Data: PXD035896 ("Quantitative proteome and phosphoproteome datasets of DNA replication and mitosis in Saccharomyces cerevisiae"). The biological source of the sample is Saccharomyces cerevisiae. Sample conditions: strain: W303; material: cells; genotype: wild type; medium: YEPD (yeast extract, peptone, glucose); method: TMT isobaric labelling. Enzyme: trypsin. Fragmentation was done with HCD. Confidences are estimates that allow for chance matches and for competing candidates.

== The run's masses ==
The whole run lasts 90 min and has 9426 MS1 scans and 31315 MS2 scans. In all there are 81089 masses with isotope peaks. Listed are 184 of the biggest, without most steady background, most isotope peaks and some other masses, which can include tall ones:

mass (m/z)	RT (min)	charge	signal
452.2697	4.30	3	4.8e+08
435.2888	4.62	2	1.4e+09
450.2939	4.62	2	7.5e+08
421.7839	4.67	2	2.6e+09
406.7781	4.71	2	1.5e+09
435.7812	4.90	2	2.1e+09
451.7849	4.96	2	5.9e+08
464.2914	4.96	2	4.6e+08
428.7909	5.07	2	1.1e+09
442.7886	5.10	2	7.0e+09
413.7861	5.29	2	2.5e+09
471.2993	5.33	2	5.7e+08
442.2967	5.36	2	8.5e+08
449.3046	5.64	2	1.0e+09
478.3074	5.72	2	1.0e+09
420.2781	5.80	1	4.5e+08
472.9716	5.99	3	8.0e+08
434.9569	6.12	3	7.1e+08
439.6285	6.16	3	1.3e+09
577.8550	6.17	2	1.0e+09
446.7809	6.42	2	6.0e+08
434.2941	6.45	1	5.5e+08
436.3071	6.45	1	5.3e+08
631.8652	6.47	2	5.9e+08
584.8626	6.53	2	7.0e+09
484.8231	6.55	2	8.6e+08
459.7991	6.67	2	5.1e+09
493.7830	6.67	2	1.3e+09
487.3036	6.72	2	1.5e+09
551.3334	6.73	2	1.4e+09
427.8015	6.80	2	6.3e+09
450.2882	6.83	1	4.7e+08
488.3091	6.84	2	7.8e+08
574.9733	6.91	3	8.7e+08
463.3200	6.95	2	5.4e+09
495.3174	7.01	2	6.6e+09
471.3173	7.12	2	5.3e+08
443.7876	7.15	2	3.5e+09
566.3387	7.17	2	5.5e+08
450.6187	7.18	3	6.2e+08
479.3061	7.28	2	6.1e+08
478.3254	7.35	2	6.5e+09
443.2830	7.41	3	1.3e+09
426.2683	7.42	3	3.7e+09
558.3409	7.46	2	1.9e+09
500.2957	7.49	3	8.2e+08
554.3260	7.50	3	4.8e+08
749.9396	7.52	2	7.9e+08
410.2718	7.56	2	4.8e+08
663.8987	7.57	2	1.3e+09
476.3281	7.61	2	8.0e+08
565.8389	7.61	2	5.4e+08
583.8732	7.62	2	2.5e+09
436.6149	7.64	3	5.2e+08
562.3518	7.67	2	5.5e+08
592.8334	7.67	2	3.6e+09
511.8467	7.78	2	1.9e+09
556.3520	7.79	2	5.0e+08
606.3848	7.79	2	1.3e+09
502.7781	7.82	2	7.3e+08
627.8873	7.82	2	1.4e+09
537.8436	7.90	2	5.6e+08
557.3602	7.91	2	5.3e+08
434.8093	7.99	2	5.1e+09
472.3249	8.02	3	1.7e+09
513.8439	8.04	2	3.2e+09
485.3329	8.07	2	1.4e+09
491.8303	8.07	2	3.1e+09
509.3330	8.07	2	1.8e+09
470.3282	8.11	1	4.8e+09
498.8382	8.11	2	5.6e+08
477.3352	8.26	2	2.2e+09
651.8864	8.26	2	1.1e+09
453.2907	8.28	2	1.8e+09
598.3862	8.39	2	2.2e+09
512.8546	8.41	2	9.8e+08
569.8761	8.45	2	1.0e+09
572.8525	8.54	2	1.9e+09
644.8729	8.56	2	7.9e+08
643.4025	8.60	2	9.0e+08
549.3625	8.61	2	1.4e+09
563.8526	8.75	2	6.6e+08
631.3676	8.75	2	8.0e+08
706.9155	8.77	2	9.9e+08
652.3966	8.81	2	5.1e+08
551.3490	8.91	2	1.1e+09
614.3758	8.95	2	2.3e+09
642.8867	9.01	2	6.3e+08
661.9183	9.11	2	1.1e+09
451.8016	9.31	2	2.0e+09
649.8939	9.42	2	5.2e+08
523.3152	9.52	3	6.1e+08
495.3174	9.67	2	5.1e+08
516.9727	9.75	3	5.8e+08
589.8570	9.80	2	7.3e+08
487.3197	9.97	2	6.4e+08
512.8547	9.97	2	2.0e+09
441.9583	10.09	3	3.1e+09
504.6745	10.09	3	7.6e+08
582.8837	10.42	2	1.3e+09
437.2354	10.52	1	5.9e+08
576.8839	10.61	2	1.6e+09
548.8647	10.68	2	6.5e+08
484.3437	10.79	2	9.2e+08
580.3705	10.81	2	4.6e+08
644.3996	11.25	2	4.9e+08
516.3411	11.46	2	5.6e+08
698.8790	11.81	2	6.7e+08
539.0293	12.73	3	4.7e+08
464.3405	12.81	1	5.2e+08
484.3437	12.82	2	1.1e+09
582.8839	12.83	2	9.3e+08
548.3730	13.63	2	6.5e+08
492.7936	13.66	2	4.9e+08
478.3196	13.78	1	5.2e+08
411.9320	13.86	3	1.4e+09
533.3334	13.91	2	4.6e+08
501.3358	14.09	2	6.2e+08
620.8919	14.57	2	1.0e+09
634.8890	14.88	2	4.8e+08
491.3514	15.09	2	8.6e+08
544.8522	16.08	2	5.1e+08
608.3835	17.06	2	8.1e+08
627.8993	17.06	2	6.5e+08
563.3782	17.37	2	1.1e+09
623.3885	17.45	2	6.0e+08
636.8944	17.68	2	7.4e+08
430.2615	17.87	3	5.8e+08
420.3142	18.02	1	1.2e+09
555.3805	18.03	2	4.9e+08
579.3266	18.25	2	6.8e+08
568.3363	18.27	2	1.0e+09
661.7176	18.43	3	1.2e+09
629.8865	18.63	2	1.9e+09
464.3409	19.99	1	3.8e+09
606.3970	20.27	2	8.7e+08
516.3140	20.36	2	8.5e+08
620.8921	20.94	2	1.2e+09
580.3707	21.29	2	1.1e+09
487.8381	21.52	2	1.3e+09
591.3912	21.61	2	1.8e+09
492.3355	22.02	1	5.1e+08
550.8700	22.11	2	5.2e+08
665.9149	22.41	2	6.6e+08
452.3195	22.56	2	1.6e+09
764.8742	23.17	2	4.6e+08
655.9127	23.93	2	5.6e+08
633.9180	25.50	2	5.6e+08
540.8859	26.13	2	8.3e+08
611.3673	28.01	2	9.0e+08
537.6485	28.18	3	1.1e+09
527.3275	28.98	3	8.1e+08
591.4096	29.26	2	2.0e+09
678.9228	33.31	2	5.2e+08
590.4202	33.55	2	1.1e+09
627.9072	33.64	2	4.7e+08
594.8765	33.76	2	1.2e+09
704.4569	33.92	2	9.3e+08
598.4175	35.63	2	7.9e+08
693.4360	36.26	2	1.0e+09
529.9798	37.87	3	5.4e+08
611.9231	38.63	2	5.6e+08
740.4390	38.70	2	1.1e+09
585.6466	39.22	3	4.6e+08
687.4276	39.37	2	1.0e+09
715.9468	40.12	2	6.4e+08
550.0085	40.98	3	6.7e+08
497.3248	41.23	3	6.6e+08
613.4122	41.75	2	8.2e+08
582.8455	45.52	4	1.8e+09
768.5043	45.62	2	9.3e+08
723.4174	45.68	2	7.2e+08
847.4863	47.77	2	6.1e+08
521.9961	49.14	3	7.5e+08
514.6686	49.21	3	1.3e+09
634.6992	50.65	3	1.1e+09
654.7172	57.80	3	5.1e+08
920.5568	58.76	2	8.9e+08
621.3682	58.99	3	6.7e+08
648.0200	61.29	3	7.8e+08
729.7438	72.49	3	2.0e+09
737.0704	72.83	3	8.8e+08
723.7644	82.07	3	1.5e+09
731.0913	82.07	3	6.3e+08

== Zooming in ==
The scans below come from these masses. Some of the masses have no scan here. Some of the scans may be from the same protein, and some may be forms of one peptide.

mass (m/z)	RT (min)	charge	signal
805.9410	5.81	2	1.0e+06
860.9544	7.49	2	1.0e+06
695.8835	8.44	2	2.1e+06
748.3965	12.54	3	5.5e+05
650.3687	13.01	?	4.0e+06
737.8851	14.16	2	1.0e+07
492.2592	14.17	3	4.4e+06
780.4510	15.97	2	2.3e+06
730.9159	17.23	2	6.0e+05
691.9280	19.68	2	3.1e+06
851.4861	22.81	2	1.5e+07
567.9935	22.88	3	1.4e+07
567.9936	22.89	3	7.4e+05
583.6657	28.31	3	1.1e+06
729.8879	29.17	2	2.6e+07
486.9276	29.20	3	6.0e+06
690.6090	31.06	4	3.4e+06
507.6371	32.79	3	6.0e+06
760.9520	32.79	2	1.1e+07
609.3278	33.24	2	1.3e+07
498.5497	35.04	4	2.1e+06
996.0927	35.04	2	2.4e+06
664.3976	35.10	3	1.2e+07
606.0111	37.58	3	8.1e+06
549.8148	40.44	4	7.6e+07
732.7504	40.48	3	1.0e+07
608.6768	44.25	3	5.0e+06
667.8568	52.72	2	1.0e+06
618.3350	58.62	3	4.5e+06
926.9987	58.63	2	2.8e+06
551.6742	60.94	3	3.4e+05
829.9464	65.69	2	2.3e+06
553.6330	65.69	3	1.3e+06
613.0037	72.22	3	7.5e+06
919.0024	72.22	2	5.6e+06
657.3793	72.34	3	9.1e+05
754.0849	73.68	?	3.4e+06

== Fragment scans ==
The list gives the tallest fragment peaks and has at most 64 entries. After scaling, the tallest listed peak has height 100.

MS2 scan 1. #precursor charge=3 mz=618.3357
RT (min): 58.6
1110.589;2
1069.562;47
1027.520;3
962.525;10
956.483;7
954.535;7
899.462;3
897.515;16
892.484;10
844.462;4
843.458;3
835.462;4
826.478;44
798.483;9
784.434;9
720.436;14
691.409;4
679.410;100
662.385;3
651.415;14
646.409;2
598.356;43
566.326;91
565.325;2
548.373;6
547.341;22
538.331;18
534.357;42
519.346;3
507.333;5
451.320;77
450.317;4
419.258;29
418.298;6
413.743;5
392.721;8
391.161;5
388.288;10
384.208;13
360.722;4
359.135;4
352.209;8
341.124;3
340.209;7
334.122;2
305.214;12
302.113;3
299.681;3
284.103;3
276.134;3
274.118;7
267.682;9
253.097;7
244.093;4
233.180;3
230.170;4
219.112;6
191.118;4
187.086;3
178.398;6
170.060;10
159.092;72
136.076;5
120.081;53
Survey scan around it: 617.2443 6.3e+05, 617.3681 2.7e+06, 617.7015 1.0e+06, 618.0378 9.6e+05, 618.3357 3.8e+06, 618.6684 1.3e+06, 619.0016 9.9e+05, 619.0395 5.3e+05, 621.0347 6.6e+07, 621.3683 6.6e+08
Proposed peptide: [+304.2071]-NFLFAGDWM[+15.9949]K[+304.2071] 99%
Protein: Carboxypeptidase Y (PRC1, P00729)
Peaks accounted for: 120.081 = imm(F), 159.092 = imm(W), 191.118 = int FA-CO, 219.112 = int FA, 244.093 = int AGD, 267.682 = y2-CH4SO++, 274.118 = int DW-CO, 276.134 = int FAG, 299.681 = y2++, 302.113 = int DW, 305.214 = intact tag, 334.122 = int WM[+15.9949], 359.135 = int GDW, 360.722 = y3-CH4SO++, 384.208 = y3-NH3++, 391.161 = int FAGD, 392.721 = y3++, 419.258 = b1, 451.320 = y1, 534.357 = y2-CH4SO, 538.331 = a2, 566.326 = b2, 598.356 = y2, 651.415 = a3, 662.385 = b3-NH3, 679.410 = b3, 720.436 = y3-CH4SO, 784.434 = y3, 798.483 = a4, 826.478 = b4, 835.462 = y4-CH4SO, 892.484 = y5-CH4SO, 897.515 = b5, 899.462 = y4, 954.535 = b6, 956.483 = y5, 1027.520 = y6, 1069.562 = b7, 1110.589 = y7-CH4SO

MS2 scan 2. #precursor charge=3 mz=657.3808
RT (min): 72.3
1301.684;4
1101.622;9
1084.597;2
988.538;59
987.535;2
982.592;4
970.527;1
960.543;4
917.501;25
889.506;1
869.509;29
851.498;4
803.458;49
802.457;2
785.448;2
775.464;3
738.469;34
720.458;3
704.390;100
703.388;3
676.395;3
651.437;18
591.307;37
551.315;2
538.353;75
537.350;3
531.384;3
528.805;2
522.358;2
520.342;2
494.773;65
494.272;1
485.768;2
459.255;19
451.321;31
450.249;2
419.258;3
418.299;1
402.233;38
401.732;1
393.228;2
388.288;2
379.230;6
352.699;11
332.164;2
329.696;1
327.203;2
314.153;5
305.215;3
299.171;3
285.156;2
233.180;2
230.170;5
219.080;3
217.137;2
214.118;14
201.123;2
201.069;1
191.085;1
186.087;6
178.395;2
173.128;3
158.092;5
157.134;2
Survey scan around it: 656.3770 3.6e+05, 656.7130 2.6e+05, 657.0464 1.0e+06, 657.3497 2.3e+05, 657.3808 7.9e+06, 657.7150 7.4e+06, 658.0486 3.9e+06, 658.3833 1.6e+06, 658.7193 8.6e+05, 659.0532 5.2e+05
Proposed peptide: [+304.2071]-NGDLVNAIMSLSK[+304.2071] 99%
Protein: Nascent polypeptide-associated complex subunit alpha (EGD2, P38879)
Peaks accounted for: 158.092 = int NA-CO, 173.128 = int SL-CO, 186.087 = int NA, 191.085 = int MS-CO, 201.069 = int MS-H2O, 201.123 = int SL, 214.118 = int VN, 219.080 = int MS, 285.156 = int VNA, 299.171 = int NAI, 305.215 = intact tag, 314.153 = int IMS-H2O, 327.203 = int LVN, 332.164 = int IMS, 419.258 = b1, 451.321 = y1, 459.255 = b2-NH3, 520.342 = y2-H2O, 538.353 = y2, 591.307 = b3, 651.437 = y3, 676.395 = a4, 704.390 = b4, 720.458 = y4-H2O, 738.469 = y4, 775.464 = a5, 785.448 = b5-H2O, 803.458 = b5, 851.498 = y5-H2O, 869.509 = y5, 889.506 = a6, 917.501 = b6, 960.543 = a7, 970.527 = b7-H2O, 982.592 = y6, 988.538 = b7, 1084.597 = b8-NH3, 1101.622 = b8, 1301.684 = b10-H2O

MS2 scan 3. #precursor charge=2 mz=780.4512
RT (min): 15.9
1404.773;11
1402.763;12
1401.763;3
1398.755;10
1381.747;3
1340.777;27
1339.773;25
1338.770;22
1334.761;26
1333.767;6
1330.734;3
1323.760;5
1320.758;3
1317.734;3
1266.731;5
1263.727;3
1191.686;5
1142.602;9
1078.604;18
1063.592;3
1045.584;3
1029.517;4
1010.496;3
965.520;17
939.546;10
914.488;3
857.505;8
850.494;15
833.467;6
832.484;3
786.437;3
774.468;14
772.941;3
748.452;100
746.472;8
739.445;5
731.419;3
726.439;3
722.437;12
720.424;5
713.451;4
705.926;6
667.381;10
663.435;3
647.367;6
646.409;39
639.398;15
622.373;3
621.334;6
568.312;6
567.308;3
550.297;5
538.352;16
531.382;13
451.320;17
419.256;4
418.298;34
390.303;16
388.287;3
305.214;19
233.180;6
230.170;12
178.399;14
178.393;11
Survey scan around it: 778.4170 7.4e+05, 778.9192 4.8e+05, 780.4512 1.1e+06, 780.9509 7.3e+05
Proposed peptide: [+304.2071]-ILDQM[+15.9949]TSK[+304.2071] 99%
Protein: Peroxisomal membrane protein import receptor PEX19 (PEX19, Q07418)
Peaks accounted for: 305.214 = intact tag, 390.303 = a1, 418.298 = b1, 451.320 = y1, 531.382 = b2, 538.352 = y2, 622.373 = y3-NH3, 639.398 = y3, 646.409 = b3, 722.437 = y4-CH4SO, 746.472 = a4, 748.452 = precursor-CH4SO++, 774.468 = b4, 786.437 = y4, 850.494 = y5-CH4SO, 857.505 = b5-CH4SO, 914.488 = y5, 965.520 = y6-CH4SO, 1029.517 = y6, 1045.584 = b7-CH4SO, 1078.604 = y7-CH4SO, 1142.602 = y7

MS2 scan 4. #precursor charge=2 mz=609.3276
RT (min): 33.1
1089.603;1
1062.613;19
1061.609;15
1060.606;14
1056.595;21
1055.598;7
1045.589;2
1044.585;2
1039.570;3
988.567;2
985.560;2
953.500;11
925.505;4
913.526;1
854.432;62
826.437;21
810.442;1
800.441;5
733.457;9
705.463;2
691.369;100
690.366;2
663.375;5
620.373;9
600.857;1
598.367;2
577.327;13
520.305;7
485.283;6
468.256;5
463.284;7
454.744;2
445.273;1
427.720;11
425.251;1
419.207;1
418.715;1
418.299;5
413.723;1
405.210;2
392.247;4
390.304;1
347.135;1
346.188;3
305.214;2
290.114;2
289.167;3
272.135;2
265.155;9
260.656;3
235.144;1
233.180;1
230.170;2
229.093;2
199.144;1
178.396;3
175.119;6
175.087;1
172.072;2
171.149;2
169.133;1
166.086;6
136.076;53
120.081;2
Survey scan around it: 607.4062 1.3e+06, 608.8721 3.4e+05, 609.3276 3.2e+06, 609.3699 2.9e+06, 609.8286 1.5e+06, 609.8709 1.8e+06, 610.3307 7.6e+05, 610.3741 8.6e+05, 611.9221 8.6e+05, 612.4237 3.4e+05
Proposed peptide: [+304.2071]-SAGGNYVVF 99%
Protein: Nascent polypeptide-associated complex subunit alpha (EGD2, P38879)
Peaks accounted for: 120.081 = imm(F), 136.076 = imm(Y), 166.086 = y1, 171.149 = int VV-CO, 172.072 = int GN, 199.144 = int VV, 229.093 = int GGN, 265.155 = y2, 305.214 = intact tag, 392.247 = b1, 445.273 = b2-H2O, 463.284 = b2, 520.305 = b3, 577.327 = b4, 663.375 = a5, 691.369 = b5, 826.437 = a6, 854.432 = b6, 925.505 = a7, 953.500 = b7

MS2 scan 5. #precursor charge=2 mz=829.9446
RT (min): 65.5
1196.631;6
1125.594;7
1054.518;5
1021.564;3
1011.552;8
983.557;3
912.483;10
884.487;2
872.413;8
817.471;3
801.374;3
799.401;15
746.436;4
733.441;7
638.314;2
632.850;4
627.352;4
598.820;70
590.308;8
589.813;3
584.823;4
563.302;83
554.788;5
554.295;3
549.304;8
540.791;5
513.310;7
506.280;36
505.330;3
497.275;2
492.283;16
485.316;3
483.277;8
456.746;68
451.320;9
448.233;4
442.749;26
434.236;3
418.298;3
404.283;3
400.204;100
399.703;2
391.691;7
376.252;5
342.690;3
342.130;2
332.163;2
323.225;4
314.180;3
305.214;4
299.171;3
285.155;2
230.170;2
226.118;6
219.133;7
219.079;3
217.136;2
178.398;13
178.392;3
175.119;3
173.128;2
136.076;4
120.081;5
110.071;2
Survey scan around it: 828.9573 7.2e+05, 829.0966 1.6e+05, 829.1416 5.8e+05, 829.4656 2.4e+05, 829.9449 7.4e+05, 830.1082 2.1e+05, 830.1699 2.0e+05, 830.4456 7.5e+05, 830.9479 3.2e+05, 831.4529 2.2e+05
Proposed peptide: [+304.2071]-AHNGDLVNAIMSL 99%
Protein: Nascent polypeptide-associated complex subunit alpha (EGD2, P38879)
Peaks accounted for: 110.071 = imm(H), 219.079 = int MS, 219.133 = y2, 285.155 = int VNA, 299.171 = int NAI, 305.214 = intact tag, 332.163 = y3-H2O, 376.252 = b1, 448.233 = b6-NH3++, 456.746 = b6++, 485.316 = a2, 497.275 = b7-H2O++, 506.280 = b7++, 513.310 = b2, 554.295 = b8-H2O++, 554.788 = b8-NH3++, 563.302 = b8++, 589.813 = b9-H2O++, 590.308 = b9-NH3++, 598.820 = b9++, 627.352 = b3, 799.401 = b5, 884.487 = a6, 912.483 = b6, 983.557 = a7, 1011.552 = b7, 1125.594 = b8, 1196.631 = b9

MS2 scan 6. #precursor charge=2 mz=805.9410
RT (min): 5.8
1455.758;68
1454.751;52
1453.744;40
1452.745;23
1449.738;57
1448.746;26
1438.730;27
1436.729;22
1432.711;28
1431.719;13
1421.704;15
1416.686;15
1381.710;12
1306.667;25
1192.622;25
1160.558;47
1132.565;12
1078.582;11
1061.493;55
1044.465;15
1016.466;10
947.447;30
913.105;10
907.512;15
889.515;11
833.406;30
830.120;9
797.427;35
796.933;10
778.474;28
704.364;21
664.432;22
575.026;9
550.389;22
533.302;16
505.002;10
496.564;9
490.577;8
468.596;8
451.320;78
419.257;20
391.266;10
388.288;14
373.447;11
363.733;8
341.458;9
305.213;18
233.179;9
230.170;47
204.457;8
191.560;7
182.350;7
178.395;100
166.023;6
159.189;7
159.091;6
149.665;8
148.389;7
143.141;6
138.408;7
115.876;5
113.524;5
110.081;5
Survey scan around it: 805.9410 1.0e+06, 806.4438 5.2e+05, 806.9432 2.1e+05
Proposed peptide: [+304.2071]-NNGNENNVK[+304.2071] 99%
Protein: Peroxisomal membrane protein import receptor PEX19 (PEX19, Q07418)
Peaks accounted for: 305.213 = intact tag, 391.266 = a1, 419.257 = b1, 451.320 = y1, 533.302 = b2, 550.389 = y2, 664.432 = y3, 704.364 = b4, 778.474 = y4, 796.933 = precursor-H2O++, 797.427 = precursor-NH3++, 833.406 = b5, 907.512 = y5, 947.447 = b6, 1044.465 = b7-NH3, 1061.493 = b7, 1078.582 = y7, 1132.565 = a8, 1160.558 = b8, 1192.622 = y8

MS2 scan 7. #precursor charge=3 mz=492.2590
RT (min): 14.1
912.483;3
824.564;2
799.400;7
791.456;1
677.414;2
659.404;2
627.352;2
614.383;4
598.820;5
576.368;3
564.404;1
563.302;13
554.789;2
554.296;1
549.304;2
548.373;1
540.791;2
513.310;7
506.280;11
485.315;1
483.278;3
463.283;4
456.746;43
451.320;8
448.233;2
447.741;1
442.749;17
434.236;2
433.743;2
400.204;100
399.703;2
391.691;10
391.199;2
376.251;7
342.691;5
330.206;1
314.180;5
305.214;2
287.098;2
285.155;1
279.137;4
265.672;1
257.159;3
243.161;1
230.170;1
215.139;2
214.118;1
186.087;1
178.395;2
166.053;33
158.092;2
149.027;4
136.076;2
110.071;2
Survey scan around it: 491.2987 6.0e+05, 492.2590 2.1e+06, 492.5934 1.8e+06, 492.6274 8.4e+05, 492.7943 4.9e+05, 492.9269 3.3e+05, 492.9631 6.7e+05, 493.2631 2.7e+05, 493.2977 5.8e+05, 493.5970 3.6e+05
Compared with scan 5, this peptide measures about 184.12 Da lighter. Shared peaks include scan 5's b2, b3, b5, b6, b6++, b7++, b8++ and b9++.
Proposed peptide: [+304.2071]-AHNGDLVNAIM[+15.9949] 99%
Protein: Nascent polypeptide-associated complex subunit alpha (EGD2, P38879)
Peaks accounted for: 110.071 = imm(H), 158.092 = int NA-CO, 166.053 = y1, 186.087 = int NA, 214.118 = int VN, 215.139 = y2-CH4SO, 257.159 = b2++, 279.137 = y2, 285.155 = int VNA, 287.098 = int NGD, 305.214 = intact tag, 314.180 = b3++, 342.691 = b4++, 376.251 = b1, 391.199 = b5-H2O++, 391.691 = b5-NH3++, 400.204 = b5++, 447.741 = b6-H2O++, 448.233 = b6-NH3++, 456.746 = b6++, 485.315 = a2, 506.280 = b7++, 513.310 = b2, 554.296 = b8-H2O++, 554.789 = b8-NH3++, 563.302 = b8++, 598.820 = b9++, 627.352 = b3, 799.400 = b5, 912.483 = b6

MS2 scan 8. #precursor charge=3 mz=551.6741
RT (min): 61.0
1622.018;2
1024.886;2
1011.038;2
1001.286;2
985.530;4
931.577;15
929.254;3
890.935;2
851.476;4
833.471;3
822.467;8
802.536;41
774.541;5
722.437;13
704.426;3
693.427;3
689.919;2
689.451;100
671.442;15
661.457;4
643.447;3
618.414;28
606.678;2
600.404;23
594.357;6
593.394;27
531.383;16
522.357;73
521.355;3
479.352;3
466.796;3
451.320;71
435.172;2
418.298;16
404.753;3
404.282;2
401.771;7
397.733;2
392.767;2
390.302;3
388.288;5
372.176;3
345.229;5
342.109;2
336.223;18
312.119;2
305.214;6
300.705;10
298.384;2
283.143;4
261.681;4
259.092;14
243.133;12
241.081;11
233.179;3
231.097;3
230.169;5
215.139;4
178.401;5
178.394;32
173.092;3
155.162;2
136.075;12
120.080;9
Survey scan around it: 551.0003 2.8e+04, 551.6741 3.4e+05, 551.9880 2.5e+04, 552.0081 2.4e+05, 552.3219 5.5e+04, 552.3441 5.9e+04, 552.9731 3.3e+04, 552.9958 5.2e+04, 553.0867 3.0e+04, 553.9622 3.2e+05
Proposed peptide: [+304.2071]-LISALEEAAK[+304.2071] 99%
Protein: Peroxisomal membrane protein import receptor PEX19 (PEX19, Q07418)
Peaks accounted for: 215.139 = int LE-CO, 231.097 = int EE-CO, 241.081 = int EE-H2O, 243.133 = int LE, 259.092 = int EE, 261.681 = y2++, 305.214 = intact tag, 372.176 = int LEE, 390.302 = a1, 418.298 = b1, 451.320 = y1, 522.357 = y2, 531.383 = b2, 593.394 = y3, 600.404 = b3-H2O, 618.414 = b3, 661.457 = a4, 671.442 = b4-H2O, 689.451 = b4, 704.426 = y4-H2O, 722.437 = y4, 774.541 = a5, 802.536 = b5, 833.471 = y5-H2O, 851.476 = y5, 931.577 = b6

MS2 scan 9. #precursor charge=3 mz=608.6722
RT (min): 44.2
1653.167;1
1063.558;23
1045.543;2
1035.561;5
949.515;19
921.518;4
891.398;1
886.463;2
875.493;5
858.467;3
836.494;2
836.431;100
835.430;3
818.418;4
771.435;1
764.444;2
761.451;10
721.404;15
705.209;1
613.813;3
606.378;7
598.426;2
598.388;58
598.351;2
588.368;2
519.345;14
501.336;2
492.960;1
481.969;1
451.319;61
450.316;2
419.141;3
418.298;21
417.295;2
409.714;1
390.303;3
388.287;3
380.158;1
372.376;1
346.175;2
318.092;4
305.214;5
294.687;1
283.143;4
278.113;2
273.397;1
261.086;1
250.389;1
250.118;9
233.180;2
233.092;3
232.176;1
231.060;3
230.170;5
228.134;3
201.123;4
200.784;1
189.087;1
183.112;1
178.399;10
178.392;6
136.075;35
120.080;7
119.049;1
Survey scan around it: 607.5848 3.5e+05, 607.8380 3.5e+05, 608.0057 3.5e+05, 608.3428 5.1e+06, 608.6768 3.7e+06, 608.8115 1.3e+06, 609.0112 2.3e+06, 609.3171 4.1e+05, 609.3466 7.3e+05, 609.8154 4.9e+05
Proposed peptide: [+304.2071]-LTSDDLNYFK[+304.2071] 99%
Protein: D-2-hydroxyglutarate--pyruvate transhydrogenase DLD2 (DLD2, P46681)
Peaks accounted for: 120.080 = imm(F), 136.075 = imm(Y), 189.087 = int TS, 228.134 = int LN, 231.060 = int DD, 250.118 = int NY-CO, 278.113 = int NY, 305.214 = intact tag, 318.092 = int SDD, 390.303 = a1, 418.298 = b1, 419.141 = int TSDD, 451.319 = y1, 501.336 = b2-H2O, 519.345 = b2, 588.368 = b3-H2O, 598.388 = y2, 606.378 = b3, 721.404 = b4, 761.451 = y3, 818.418 = b5-H2O, 836.431 = b5, 858.467 = y4-NH3, 875.493 = y4, 921.518 = a6, 949.515 = b6, 1035.561 = a7, 1045.543 = b7-H2O, 1063.558 = b7

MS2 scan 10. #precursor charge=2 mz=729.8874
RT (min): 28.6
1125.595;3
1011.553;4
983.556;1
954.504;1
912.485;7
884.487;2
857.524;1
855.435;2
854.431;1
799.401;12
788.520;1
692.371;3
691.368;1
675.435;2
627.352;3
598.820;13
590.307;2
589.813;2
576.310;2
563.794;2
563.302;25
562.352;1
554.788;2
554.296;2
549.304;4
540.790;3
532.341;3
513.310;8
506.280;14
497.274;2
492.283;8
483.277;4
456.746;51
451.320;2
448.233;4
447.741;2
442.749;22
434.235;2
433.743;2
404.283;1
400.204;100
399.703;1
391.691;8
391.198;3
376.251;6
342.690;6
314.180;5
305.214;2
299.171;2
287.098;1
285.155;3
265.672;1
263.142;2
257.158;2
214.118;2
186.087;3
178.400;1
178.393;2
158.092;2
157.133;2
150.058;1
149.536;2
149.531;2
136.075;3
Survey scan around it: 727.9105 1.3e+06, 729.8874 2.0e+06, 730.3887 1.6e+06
Relative to scan 7, this peptide measures about 15.99 Da lighter. Recurring here: that scan's b3, b5, b5++, b6, b6++, b7++, b8++ and b9++. Moved by the same mass: that scan's y1 to 150.058, y2 to 263.142.
Proposed peptide: [+304.2071]-AHNGDLVNAIM 99%
Protein: Nascent polypeptide-associated complex subunit alpha (EGD2, P38879)
Peaks accounted for: 150.058 = y1, 158.092 = int NA-CO, 186.087 = int NA, 214.118 = int VN, 263.142 = y2, 285.155 = int VNA, 287.098 = int NGD, 299.171 = int NAI, 305.214 = intact tag, 376.251 = b1, 391.198 = b5-H2O++, 391.691 = b5-NH3++, 400.204 = b5++, 447.741 = b6-H2O++, 448.233 = b6-NH3++, 456.746 = b6++, 497.274 = b7-H2O++, 506.280 = b7++, 513.310 = b2, 554.296 = b8-H2O++, 554.788 = b8-NH3++, 563.302 = b8++, 589.813 = b9-H2O++, 590.307 = b9-NH3++, 598.820 = b9++, 627.352 = b3, 799.401 = b5, 884.487 = a6, 912.485 = b6, 983.556 = a7, 1011.553 = b7, 1125.595 = b8

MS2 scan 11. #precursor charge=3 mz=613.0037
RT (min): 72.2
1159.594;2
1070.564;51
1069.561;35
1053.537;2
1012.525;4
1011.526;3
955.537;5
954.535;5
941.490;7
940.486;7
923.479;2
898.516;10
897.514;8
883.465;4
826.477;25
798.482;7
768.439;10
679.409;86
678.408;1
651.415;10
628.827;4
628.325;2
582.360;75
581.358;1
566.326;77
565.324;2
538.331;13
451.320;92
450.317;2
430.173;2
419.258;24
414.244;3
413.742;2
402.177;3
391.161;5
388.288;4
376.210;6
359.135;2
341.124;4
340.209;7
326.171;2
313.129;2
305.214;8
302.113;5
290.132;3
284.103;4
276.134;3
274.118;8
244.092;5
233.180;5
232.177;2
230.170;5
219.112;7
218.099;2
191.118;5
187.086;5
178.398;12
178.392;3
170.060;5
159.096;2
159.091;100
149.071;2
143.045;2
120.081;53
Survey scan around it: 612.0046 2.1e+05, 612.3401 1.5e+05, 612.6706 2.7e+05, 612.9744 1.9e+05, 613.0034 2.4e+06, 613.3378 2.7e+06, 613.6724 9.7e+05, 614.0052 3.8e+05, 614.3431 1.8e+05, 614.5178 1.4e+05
Compared with scan 1, the neutral mass is about 16.00 Da lighter. Recurring here: that scan's b1, b2, b3, b4, b5, b6, b7 and y1. Shifted by that mass: that scan's y2 to 582.360, y3 to 768.439, y4 to 883.465, y5 to 940.486, y6 to 1011.526.
Proposed peptide: [+304.2071]-NFLFAGDWMK[+304.2071] 99%
Protein: Carboxypeptidase Y (PRC1, P00729)
Peaks accounted for: 120.081 = imm(F), 159.091 = imm(W), 191.118 = int FA-CO, 219.112 = int FA, 244.092 = int AGD, 274.118 = int DW-CO, 276.134 = int FAG, 302.113 = int DW, 305.214 = intact tag, 359.135 = int GDW, 376.210 = y3-NH3++, 391.161 = int FAGD, 419.258 = b1, 430.173 = int AGDW, 451.320 = y1, 538.331 = a2, 566.326 = b2, 582.360 = y2, 651.415 = a3, 679.409 = b3, 768.439 = y3, 798.482 = a4, 826.477 = b4, 883.465 = y4, 897.514 = b5, 898.516 = b5 M+1, 940.486 = y5, 941.490 = y5 M+1, 954.535 = b6, 955.537 = b6 M+1, 1011.526 = y6, 1069.561 = b7

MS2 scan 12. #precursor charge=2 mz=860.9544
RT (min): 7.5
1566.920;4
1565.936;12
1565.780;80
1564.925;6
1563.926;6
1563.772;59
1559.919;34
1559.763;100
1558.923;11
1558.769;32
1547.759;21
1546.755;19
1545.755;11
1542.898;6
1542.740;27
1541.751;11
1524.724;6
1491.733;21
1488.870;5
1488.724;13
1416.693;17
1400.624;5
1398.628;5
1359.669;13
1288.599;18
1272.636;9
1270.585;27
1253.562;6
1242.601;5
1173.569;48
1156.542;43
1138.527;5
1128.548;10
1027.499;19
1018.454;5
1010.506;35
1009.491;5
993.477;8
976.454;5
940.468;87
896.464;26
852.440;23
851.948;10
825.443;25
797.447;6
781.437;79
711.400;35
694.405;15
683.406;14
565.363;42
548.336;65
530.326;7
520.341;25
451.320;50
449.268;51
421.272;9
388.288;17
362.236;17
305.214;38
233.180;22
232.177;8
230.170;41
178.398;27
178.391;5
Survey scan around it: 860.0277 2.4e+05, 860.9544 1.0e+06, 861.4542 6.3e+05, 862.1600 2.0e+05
Proposed peptide: [+304.2071]-GSVYNDSENK[+304.2071] 99%
Protein: Peroxisomal membrane protein import receptor PEX19 (PEX19, Q07418)
Peaks accounted for: 305.214 = intact tag, 362.236 = b1, 421.272 = a2, 449.268 = b2, 451.320 = y1, 520.341 = a3, 530.326 = b3-H2O, 548.336 = b3, 565.363 = y2, 683.406 = a4, 694.405 = y3, 711.400 = b4, 781.437 = y4, 797.447 = a5, 825.443 = b5, 851.948 = precursor-H2O++, 852.440 = precursor-NH3++, 896.464 = y5, 940.468 = b6, 993.477 = y6-NH3, 1009.491 = b7-H2O, 1010.506 = y6, 1027.499 = b7, 1128.548 = a8, 1138.527 = b8-H2O, 1156.542 = b8, 1173.569 = y7, 1253.562 = b9-NH3, 1270.585 = b9, 1272.636 = y8, 1359.669 = y9

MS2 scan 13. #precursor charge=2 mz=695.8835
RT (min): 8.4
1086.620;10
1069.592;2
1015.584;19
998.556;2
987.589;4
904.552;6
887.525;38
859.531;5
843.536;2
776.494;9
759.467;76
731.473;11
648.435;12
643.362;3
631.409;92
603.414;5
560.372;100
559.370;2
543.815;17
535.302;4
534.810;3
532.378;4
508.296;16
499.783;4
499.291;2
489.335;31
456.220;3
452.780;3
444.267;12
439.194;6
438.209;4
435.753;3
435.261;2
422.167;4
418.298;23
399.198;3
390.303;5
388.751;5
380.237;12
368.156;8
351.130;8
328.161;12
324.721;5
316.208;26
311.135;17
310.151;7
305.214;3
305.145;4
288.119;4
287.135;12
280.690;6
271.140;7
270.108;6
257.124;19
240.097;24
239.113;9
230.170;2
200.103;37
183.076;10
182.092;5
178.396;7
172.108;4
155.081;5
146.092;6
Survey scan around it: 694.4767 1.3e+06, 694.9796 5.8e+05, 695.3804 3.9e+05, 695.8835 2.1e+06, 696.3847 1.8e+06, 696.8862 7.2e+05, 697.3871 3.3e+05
Proposed peptide: [+304.2071]-LAAAQQQAQAS 99%
Protein: Nascent polypeptide-associated complex subunit alpha (EGD2, P38879)
Peaks accounted for: 172.108 = int AQ-CO, 200.103 = int AQ, 257.124 = int QQ, 271.140 = int AAQ, 287.135 = y3-H2O, 288.119 = y3-NH3, 305.145 = y3, 305.214 = intact tag, 328.161 = int AQQ, 390.303 = a1, 399.198 = int AAQQ, 418.298 = b1, 456.220 = int AQQQ, 489.335 = b2, 532.378 = a3, 560.372 = b3, 603.414 = a4, 631.409 = b4, 731.473 = a5, 759.467 = b5, 859.531 = a6, 887.525 = b6, 987.589 = a7, 998.556 = b7-NH3, 1015.584 = b7, 1069.592 = b8-NH3, 1086.620 = b8

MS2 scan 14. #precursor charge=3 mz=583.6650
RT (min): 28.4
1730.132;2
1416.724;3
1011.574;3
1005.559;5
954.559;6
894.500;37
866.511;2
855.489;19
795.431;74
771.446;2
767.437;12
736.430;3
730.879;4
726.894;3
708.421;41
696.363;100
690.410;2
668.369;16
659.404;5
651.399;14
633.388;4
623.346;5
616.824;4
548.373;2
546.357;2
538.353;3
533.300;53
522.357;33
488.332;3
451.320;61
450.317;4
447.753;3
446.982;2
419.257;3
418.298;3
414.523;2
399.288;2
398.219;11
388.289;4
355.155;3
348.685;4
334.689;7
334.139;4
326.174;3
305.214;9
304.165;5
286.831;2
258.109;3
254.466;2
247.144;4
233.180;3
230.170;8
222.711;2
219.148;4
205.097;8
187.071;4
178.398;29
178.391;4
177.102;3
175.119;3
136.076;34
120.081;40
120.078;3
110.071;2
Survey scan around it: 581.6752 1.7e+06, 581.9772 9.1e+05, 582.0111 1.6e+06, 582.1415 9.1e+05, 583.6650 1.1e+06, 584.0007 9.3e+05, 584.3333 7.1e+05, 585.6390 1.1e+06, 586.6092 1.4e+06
Proposed peptide: [+304.2071]-GGNYVVFGEAK[+304.2071] 99%
Protein: Nascent polypeptide-associated complex subunit alpha (EGD2, P38879)
Peaks accounted for: 120.081 = imm(F), 136.076 = imm(Y), 177.102 = int FG-CO, 187.071 = int GE, 205.097 = int FG, 219.148 = int VF-CO, 247.144 = int VF, 258.109 = int GEA, 304.165 = int VFG, 305.214 = intact tag, 334.139 = int FGE, 419.257 = b2, 451.320 = y1, 522.357 = y2, 533.300 = b3, 633.388 = y3-H2O, 651.399 = y3, 668.369 = a4, 690.410 = y4-H2O, 696.363 = b4, 708.421 = y4, 767.437 = a5, 795.431 = b5, 855.489 = y5, 866.511 = a6, 894.500 = b6, 954.559 = y6

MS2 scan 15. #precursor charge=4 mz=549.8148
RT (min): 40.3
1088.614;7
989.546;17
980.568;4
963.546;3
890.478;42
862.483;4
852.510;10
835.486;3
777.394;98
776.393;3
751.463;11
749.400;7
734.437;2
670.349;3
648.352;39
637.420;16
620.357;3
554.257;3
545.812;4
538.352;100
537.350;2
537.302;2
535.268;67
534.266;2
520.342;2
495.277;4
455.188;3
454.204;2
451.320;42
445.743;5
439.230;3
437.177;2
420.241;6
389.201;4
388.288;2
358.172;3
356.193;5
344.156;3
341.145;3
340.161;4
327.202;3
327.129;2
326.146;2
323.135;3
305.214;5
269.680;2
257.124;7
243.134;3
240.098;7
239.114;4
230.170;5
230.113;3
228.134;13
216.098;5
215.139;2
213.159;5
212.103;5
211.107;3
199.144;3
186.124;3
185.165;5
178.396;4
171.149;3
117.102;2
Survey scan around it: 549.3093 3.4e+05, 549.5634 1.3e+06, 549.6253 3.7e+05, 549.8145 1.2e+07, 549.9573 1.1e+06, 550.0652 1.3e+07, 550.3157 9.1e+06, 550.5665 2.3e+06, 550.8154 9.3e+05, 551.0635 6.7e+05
Proposed peptide: [+304.2071]-DDIELVVQQTNVSK[+304.2071] 99%
Protein: Nascent polypeptide-associated complex subunit alpha (EGD2, P38879)
Peaks accounted for: 171.149 = int VV-CO, 185.165 = int LV-CO, 199.144 = int VV, 212.103 = int QT-H2O, 213.159 = int LV, 215.139 = int IE-CO, 216.098 = int TN, 228.134 = int VQ, 230.113 = int QT, 243.134 = int IE, 257.124 = int QQ, 269.680 = y2++, 305.214 = intact tag, 326.146 = int QTN-H2O, 327.202 = int VVQ, 340.161 = int QQT-H2O, 344.156 = int QTN, 356.193 = int VQQ, 358.172 = int QQT, 420.241 = b1, 451.320 = y1, 520.342 = y2-H2O, 535.268 = b2, 538.352 = y2, 545.812 = y7-H2O++, 620.357 = a3, 637.420 = y3, 648.352 = b3, 734.437 = y4-NH3, 749.400 = a4, 751.463 = y4, 777.394 = b4, 835.486 = y5-NH3, 852.510 = y5, 862.483 = a5, 890.478 = b5, 963.546 = y6-NH3, 980.568 = y6, 989.546 = b6, 1088.614 = b7

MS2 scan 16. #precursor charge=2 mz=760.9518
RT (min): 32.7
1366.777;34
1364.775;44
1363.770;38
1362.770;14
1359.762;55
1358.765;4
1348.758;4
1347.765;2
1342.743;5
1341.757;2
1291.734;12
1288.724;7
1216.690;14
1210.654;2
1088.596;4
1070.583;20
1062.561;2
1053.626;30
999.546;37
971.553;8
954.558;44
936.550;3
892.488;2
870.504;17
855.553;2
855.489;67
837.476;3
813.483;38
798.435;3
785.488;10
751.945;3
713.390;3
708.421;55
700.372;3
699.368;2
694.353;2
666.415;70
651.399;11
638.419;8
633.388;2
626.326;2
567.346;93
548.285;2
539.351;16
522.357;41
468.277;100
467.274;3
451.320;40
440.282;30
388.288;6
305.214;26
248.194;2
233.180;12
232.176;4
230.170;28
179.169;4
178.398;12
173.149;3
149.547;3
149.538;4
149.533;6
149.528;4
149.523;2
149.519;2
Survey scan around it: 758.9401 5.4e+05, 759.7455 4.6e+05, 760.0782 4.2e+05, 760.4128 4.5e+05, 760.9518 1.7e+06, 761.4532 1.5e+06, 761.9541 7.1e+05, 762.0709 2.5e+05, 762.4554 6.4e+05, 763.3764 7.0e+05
Against scan 14, this peptide measures about 228.08 Da lighter. Shared peaks include that scan's y1, y2, y3, y4, y5 and y6. Shifted by that mass: scan 14's b4 to 468.277 (b1 here), b5 to 567.346 (b2 here), b6 to 666.415 (b3 here).
Proposed peptide: [+304.2071]-YVVFGEAK[+304.2071] 99%
Protein: Nascent polypeptide-associated complex subunit alpha (EGD2, P38879)
Peaks accounted for: 305.214 = intact tag, 440.282 = a1, 451.320 = y1, 468.277 = b1, 522.357 = y2, 539.351 = a2, 567.346 = b2, 633.388 = y3-H2O, 638.419 = a3, 651.399 = y3, 666.415 = b3, 708.421 = y4, 751.945 = precursor-H2O++, 785.488 = a4, 813.483 = b4, 837.476 = y5-H2O, 855.489 = y5, 870.504 = b5, 936.550 = y6-H2O, 954.558 = y6, 971.553 = a6, 999.546 = b6, 1053.626 = y7, 1070.583 = b7

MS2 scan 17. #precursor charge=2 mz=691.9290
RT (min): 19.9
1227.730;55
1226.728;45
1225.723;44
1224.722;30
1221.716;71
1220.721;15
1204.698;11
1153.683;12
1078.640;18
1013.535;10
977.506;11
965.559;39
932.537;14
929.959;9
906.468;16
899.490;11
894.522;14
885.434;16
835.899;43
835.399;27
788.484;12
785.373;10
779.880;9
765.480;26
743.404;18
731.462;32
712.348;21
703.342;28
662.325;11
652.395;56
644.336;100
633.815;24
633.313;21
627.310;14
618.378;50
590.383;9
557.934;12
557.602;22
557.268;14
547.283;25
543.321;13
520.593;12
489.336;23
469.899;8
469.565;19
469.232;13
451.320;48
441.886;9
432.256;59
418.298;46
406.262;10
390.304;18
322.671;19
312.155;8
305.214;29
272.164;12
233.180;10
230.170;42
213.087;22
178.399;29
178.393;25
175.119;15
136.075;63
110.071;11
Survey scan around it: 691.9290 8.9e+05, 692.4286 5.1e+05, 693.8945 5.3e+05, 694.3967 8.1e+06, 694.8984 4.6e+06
Proposed peptide: [+304.2071]-LAEIGGSK[+304.2071] 99%
Protein: Orotate phosphoribosyltransferase 1 (URA5, P13298)
Peaks accounted for: 305.214 = intact tag, 390.304 = a1, 418.298 = b1, 451.320 = y1, 489.336 = b2, 590.383 = a3, 618.378 = b3, 652.395 = y4, 731.462 = b4, 765.480 = y5, 788.484 = b5, 894.522 = y6, 932.537 = b7, 965.559 = y7

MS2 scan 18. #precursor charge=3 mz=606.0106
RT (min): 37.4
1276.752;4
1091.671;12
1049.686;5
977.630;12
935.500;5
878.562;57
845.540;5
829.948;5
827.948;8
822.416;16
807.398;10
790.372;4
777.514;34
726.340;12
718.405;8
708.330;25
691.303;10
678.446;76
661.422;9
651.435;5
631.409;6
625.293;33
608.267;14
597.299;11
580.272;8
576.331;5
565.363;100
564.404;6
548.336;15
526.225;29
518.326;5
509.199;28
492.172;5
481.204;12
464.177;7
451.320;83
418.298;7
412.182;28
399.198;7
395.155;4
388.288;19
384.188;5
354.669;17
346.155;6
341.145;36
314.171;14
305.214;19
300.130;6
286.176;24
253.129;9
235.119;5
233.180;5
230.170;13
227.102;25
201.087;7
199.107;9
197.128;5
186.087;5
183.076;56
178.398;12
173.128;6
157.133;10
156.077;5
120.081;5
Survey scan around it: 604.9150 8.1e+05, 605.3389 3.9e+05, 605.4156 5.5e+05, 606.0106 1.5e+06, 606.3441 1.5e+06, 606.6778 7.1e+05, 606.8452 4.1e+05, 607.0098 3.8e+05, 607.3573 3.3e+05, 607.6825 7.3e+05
Proposed peptide: [+42.0106]-SAIPENANVTVLNK[+304.2071] 99%
Protein: Nascent polypeptide-associated complex subunit alpha (EGD2, P38879)
Peaks accounted for: 183.076 = b2-H2O, 186.087 = int NA, 199.107 = int PE-CO, 201.087 = b2, 227.102 = int PE, 286.176 = a3, 300.130 = int NAN, 305.214 = intact tag, 314.171 = b3, 341.145 = int PEN, 399.198 = int NANV, 412.182 = int PENA, 451.320 = y1, 526.225 = int PENAN, 548.336 = y2-NH3, 565.363 = y2, 625.293 = int PENANV, 661.422 = y3-NH3, 678.446 = y3, 777.514 = y4, 878.562 = y5, 977.630 = y6, 1091.671 = y7, 1276.752 = y9

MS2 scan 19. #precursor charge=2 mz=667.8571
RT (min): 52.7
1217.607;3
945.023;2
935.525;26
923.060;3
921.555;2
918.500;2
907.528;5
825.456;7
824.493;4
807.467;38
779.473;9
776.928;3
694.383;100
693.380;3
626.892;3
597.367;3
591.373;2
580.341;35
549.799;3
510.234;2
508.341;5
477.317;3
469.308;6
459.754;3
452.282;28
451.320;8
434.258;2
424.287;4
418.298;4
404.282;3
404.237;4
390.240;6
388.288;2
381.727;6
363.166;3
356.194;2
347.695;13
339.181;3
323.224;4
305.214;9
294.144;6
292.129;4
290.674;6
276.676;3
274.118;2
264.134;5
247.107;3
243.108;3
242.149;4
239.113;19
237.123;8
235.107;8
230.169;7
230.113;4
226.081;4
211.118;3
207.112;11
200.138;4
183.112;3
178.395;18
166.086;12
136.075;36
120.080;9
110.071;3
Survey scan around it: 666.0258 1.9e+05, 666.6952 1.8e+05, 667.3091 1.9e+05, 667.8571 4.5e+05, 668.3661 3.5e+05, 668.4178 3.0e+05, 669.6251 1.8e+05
Proposed peptide: [+304.2071]-FQNIQYAF 99%
Protein: Orotate phosphoribosyltransferase 1 (URA5, P13298)
Peaks accounted for: 120.080 = imm(F), 136.075 = imm(Y), 166.086 = y1, 207.112 = int YA-CO, 235.107 = int YA, 237.123 = y2, 242.149 = int IQ, 243.108 = int QN, 264.134 = int QY-CO, 292.129 = int QY, 305.214 = intact tag, 356.194 = int QNI, 363.166 = int QYA, 424.287 = a1, 452.282 = b1, 510.234 = y4-H2O, 580.341 = b2, 694.383 = b3, 779.473 = a4, 807.467 = b4, 907.528 = a5, 918.500 = b5-NH3, 935.525 = b5

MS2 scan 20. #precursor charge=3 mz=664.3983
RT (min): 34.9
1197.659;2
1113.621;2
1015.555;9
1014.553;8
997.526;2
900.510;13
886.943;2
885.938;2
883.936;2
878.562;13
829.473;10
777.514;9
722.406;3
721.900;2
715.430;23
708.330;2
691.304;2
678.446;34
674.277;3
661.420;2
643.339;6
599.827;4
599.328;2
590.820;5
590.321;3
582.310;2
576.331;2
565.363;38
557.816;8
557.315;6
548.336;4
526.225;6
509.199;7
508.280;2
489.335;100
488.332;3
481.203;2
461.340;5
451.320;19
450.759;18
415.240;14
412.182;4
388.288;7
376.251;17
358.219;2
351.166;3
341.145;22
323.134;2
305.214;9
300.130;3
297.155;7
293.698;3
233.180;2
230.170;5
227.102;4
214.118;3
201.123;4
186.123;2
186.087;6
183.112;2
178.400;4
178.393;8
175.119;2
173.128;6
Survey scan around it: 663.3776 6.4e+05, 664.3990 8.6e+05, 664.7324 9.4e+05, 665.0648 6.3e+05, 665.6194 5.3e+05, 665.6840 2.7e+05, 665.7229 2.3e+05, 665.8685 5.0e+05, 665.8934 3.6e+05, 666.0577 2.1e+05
Compared with scan 18, this peptide measures about 175.16 Da heavier. Recurring here: that scan's y1, y2, y3, y4 and y5. Moved by the same mass: that scan's b2 to 376.251 (b1 here), b3 to 489.335 (b2 here).
Proposed peptide: [+304.2071]-AIPENANVTVLNK[+304.2071] 99%
Protein: Nascent polypeptide-associated complex subunit alpha (EGD2, P38879)
Peaks accounted for: 173.128 = int VT-CO, 183.112 = int VT-H2O, 186.087 = int NA, 186.123 = int NV-CO, 201.123 = int VT, 214.118 = int NV, 227.102 = int PE, 300.130 = int NAN, 305.214 = intact tag, 323.134 = int PEN-H2O, 341.145 = int PEN, 376.251 = b1, 412.182 = int PENA, 451.320 = y1, 461.340 = a2, 489.335 = b2, 526.225 = int PENAN, 548.336 = y2-NH3, 565.363 = y2, 661.420 = y3-NH3, 678.446 = y3, 715.430 = b4, 777.514 = y4, 829.473 = b5, 878.562 = y5, 900.510 = b6, 997.526 = b7-NH3, 1014.553 = b7, 1015.555 = b7 M+1, 1113.621 = b8

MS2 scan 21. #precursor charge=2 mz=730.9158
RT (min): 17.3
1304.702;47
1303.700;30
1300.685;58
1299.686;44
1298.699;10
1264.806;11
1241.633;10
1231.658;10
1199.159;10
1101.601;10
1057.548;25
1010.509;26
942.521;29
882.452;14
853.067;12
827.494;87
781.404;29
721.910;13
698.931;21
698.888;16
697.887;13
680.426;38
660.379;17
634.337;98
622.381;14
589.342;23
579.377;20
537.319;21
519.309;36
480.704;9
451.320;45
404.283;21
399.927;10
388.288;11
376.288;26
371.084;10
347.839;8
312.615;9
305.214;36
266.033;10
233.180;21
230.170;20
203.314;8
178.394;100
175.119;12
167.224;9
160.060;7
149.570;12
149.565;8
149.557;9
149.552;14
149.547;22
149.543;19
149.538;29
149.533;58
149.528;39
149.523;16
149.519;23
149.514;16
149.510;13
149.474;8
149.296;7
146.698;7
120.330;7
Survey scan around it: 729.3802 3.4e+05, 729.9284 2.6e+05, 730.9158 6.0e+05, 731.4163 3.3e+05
Proposed peptide: [+304.2071]-VDN[+0.9840]FTQK[+304.2071] 99%
Protein: Nascent polypeptide-associated complex subunit alpha (EGD2, P38879)
Peaks accounted for: 305.214 = intact tag, 376.288 = a1, 404.283 = b1, 451.320 = y1, 519.309 = b2, 579.377 = y2, 634.337 = b3, 680.426 = y3, 721.910 = precursor-H2O++, 781.404 = b4, 827.494 = y4, 882.452 = b5, 942.521 = y5, 1010.509 = b6, 1057.548 = y6

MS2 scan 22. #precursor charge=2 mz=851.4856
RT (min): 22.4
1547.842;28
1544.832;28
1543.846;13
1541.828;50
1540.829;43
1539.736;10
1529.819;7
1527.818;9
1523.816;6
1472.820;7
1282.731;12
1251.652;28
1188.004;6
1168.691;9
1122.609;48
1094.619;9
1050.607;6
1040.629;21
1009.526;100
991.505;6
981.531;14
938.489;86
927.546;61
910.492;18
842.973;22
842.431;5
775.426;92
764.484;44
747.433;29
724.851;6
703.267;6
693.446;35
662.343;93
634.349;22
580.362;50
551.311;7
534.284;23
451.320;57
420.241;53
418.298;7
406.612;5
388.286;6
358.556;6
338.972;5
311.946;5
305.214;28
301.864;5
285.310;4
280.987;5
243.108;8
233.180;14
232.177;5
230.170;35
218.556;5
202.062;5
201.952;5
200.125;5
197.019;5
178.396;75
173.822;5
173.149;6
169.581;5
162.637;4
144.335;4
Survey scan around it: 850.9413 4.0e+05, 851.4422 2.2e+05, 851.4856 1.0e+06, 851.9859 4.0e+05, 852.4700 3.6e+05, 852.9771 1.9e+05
Proposed peptide: [+304.2071]-DNQIYAIEK[+304.2071] 99%
Protein: Nascent polypeptide-associated complex subunit alpha (EGD2, P38879)
Peaks accounted for: 243.108 = int NQ, 305.214 = intact tag, 420.241 = b1, 451.320 = y1, 534.284 = b2, 580.362 = y2, 634.349 = a3, 662.343 = b3, 693.446 = y3, 747.433 = a4, 764.484 = y4, 775.426 = b4, 842.973 = precursor-NH3++, 910.492 = a5, 927.546 = y5, 938.489 = b5, 981.531 = a6, 1009.526 = b6, 1040.629 = y6, 1094.619 = a7, 1122.609 = b7, 1168.691 = y7, 1251.652 = b8, 1282.731 = y8

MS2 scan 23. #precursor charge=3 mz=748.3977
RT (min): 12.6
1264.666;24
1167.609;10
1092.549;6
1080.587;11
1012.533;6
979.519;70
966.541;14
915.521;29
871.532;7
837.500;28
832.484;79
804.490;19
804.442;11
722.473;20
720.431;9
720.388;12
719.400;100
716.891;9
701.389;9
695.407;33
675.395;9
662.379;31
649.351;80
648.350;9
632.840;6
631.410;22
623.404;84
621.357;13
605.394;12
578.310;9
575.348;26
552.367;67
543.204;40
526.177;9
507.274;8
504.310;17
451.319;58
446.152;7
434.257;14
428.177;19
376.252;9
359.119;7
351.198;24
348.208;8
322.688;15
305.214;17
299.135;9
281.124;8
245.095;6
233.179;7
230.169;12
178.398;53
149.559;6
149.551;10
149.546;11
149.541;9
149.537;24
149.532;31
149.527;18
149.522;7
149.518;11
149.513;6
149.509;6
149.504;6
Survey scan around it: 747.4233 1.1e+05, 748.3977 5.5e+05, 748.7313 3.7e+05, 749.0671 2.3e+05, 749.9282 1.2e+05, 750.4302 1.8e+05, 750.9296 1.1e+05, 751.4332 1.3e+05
Proposed peptide: [+304.2071]-AQASGIM[+15.9949]PSNEDVATK[+304.2071] 99%
Protein: Nascent polypeptide-associated complex subunit alpha (EGD2, P38879)
Peaks accounted for: 245.095 = int M[+15.9949]P, 281.124 = int PSN-H2O, 299.135 = int PSN, 305.214 = intact tag, 359.119 = int NED, 376.252 = b1, 428.177 = int PSNE, 446.152 = int SNED, 451.319 = y1, 504.310 = b2, 543.204 = int PSNED, 552.367 = y2, 575.348 = b3, 605.394 = y3-H2O, 623.404 = y3, 632.840 = y9++, 662.379 = b4, 701.389 = b5-H2O, 719.400 = b5, 722.473 = y4, 804.490 = a6, 832.484 = b6, 837.500 = y5, 915.521 = b7-CH4SO, 966.541 = y6, 979.519 = b7, 1080.587 = y7, 1167.609 = y8, 1264.666 = y9

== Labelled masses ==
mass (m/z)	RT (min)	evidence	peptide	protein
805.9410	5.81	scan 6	[+304.2071]-NNGNENNVK[+304.2071]	PEX19
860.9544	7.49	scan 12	[+304.2071]-GSVYNDSENK[+304.2071]	PEX19
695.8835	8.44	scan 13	[+304.2071]-LAAAQQQAQAS	EGD2
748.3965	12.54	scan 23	[+304.2071]-AQASGIM[+15.9949]PSNEDVATK[+304.2071]	EGD2
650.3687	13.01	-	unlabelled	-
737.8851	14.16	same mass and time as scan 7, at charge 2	[+304.2071]-AHNGDLVNAIM[+15.9949]	EGD2
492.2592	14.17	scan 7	[+304.2071]-AHNGDLVNAIM[+15.9949]	EGD2
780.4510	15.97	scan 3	[+304.2071]-ILDQM[+15.9949]TSK[+304.2071]	PEX19
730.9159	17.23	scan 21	[+304.2071]-VDN[+0.9840]FTQK[+304.2071]	EGD2
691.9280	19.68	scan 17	[+304.2071]-LAEIGGSK[+304.2071]	URA5
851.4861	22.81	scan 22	[+304.2071]-DNQIYAIEK[+304.2071]	EGD2
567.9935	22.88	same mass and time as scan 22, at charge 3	[+304.2071]-DNQIYAIEK[+304.2071]	EGD2
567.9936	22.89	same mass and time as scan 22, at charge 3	[+304.2071]-DNQIYAIEK[+304.2071]	EGD2
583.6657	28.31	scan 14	[+304.2071]-GGNYVVFGEAK[+304.2071]	EGD2
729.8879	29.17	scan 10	[+304.2071]-AHNGDLVNAIM	EGD2
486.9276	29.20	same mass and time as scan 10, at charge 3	[+304.2071]-AHNGDLVNAIM	EGD2
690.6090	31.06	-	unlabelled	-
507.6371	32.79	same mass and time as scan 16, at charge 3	[+304.2071]-YVVFGEAK[+304.2071]	EGD2
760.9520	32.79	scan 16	[+304.2071]-YVVFGEAK[+304.2071]	EGD2
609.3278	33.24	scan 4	[+304.2071]-SAGGNYVVF	EGD2
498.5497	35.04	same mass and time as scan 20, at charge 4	[+304.2071]-AIPENANVTVLNK[+304.2071]	EGD2
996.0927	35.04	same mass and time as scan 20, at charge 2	[+304.2071]-AIPENANVTVLNK[+304.2071]	EGD2
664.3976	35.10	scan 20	[+304.2071]-AIPENANVTVLNK[+304.2071]	EGD2
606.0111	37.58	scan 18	[+42.0106]-SAIPENANVTVLNK[+304.2071]	EGD2
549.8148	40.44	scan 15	[+304.2071]-DDIELVVQQTNVSK[+304.2071]	EGD2
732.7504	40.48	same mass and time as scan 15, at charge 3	[+304.2071]-DDIELVVQQTNVSK[+304.2071]	EGD2
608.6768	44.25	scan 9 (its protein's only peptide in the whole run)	[+304.2071]-LTSDDLNYFK[+304.2071]	DLD2 (rests on one peptide)
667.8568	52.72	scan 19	[+304.2071]-FQNIQYAF	URA5
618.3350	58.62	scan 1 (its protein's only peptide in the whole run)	[+304.2071]-NFLFAGDWM[+15.9949]K[+304.2071]	PRC1 (rests on one peptide)
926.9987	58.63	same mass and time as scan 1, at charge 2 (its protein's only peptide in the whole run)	[+304.2071]-NFLFAGDWM[+15.9949]K[+304.2071]	PRC1 (rests on one peptide)
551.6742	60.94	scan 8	[+304.2071]-LISALEEAAK[+304.2071]	PEX19
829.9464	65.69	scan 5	[+304.2071]-AHNGDLVNAIMSL	EGD2
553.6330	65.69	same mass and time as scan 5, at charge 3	[+304.2071]-AHNGDLVNAIMSL	EGD2
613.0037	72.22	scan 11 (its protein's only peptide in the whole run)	[+304.2071]-NFLFAGDWMK[+304.2071]	PRC1 (rests on one peptide)
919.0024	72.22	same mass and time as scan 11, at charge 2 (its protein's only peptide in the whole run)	[+304.2071]-NFLFAGDWMK[+304.2071]	PRC1 (rests on one peptide)
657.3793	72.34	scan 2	[+304.2071]-NGDLVNAIMSLSK[+304.2071]	EGD2
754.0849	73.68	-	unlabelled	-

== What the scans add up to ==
- Scans 2, 4, 5, 7, 10, 13, 14, 15, 16, 18, 20, 21, 22 and 23: 13 peptides of Nascent polypeptide-associated complex subunit alpha (EGD2, P38879). These scans cover residues 2-15, 44-52, 58-100, 138-151 and 160-174 of its 174 residues.
- Scans 3, 6, 8 and 12: 4 peptides of Peroxisomal membrane protein import receptor PEX19 (PEX19, Q07418). These scans cover residues 35-44, 85-93, 100-109 and 215-222 of its 342 residues.
- Scans 17 and 19: 2 peptides of Orotate phosphoribosyltransferase 1 (URA5, P13298). These scans cover residues 89-104 of its 226 residues.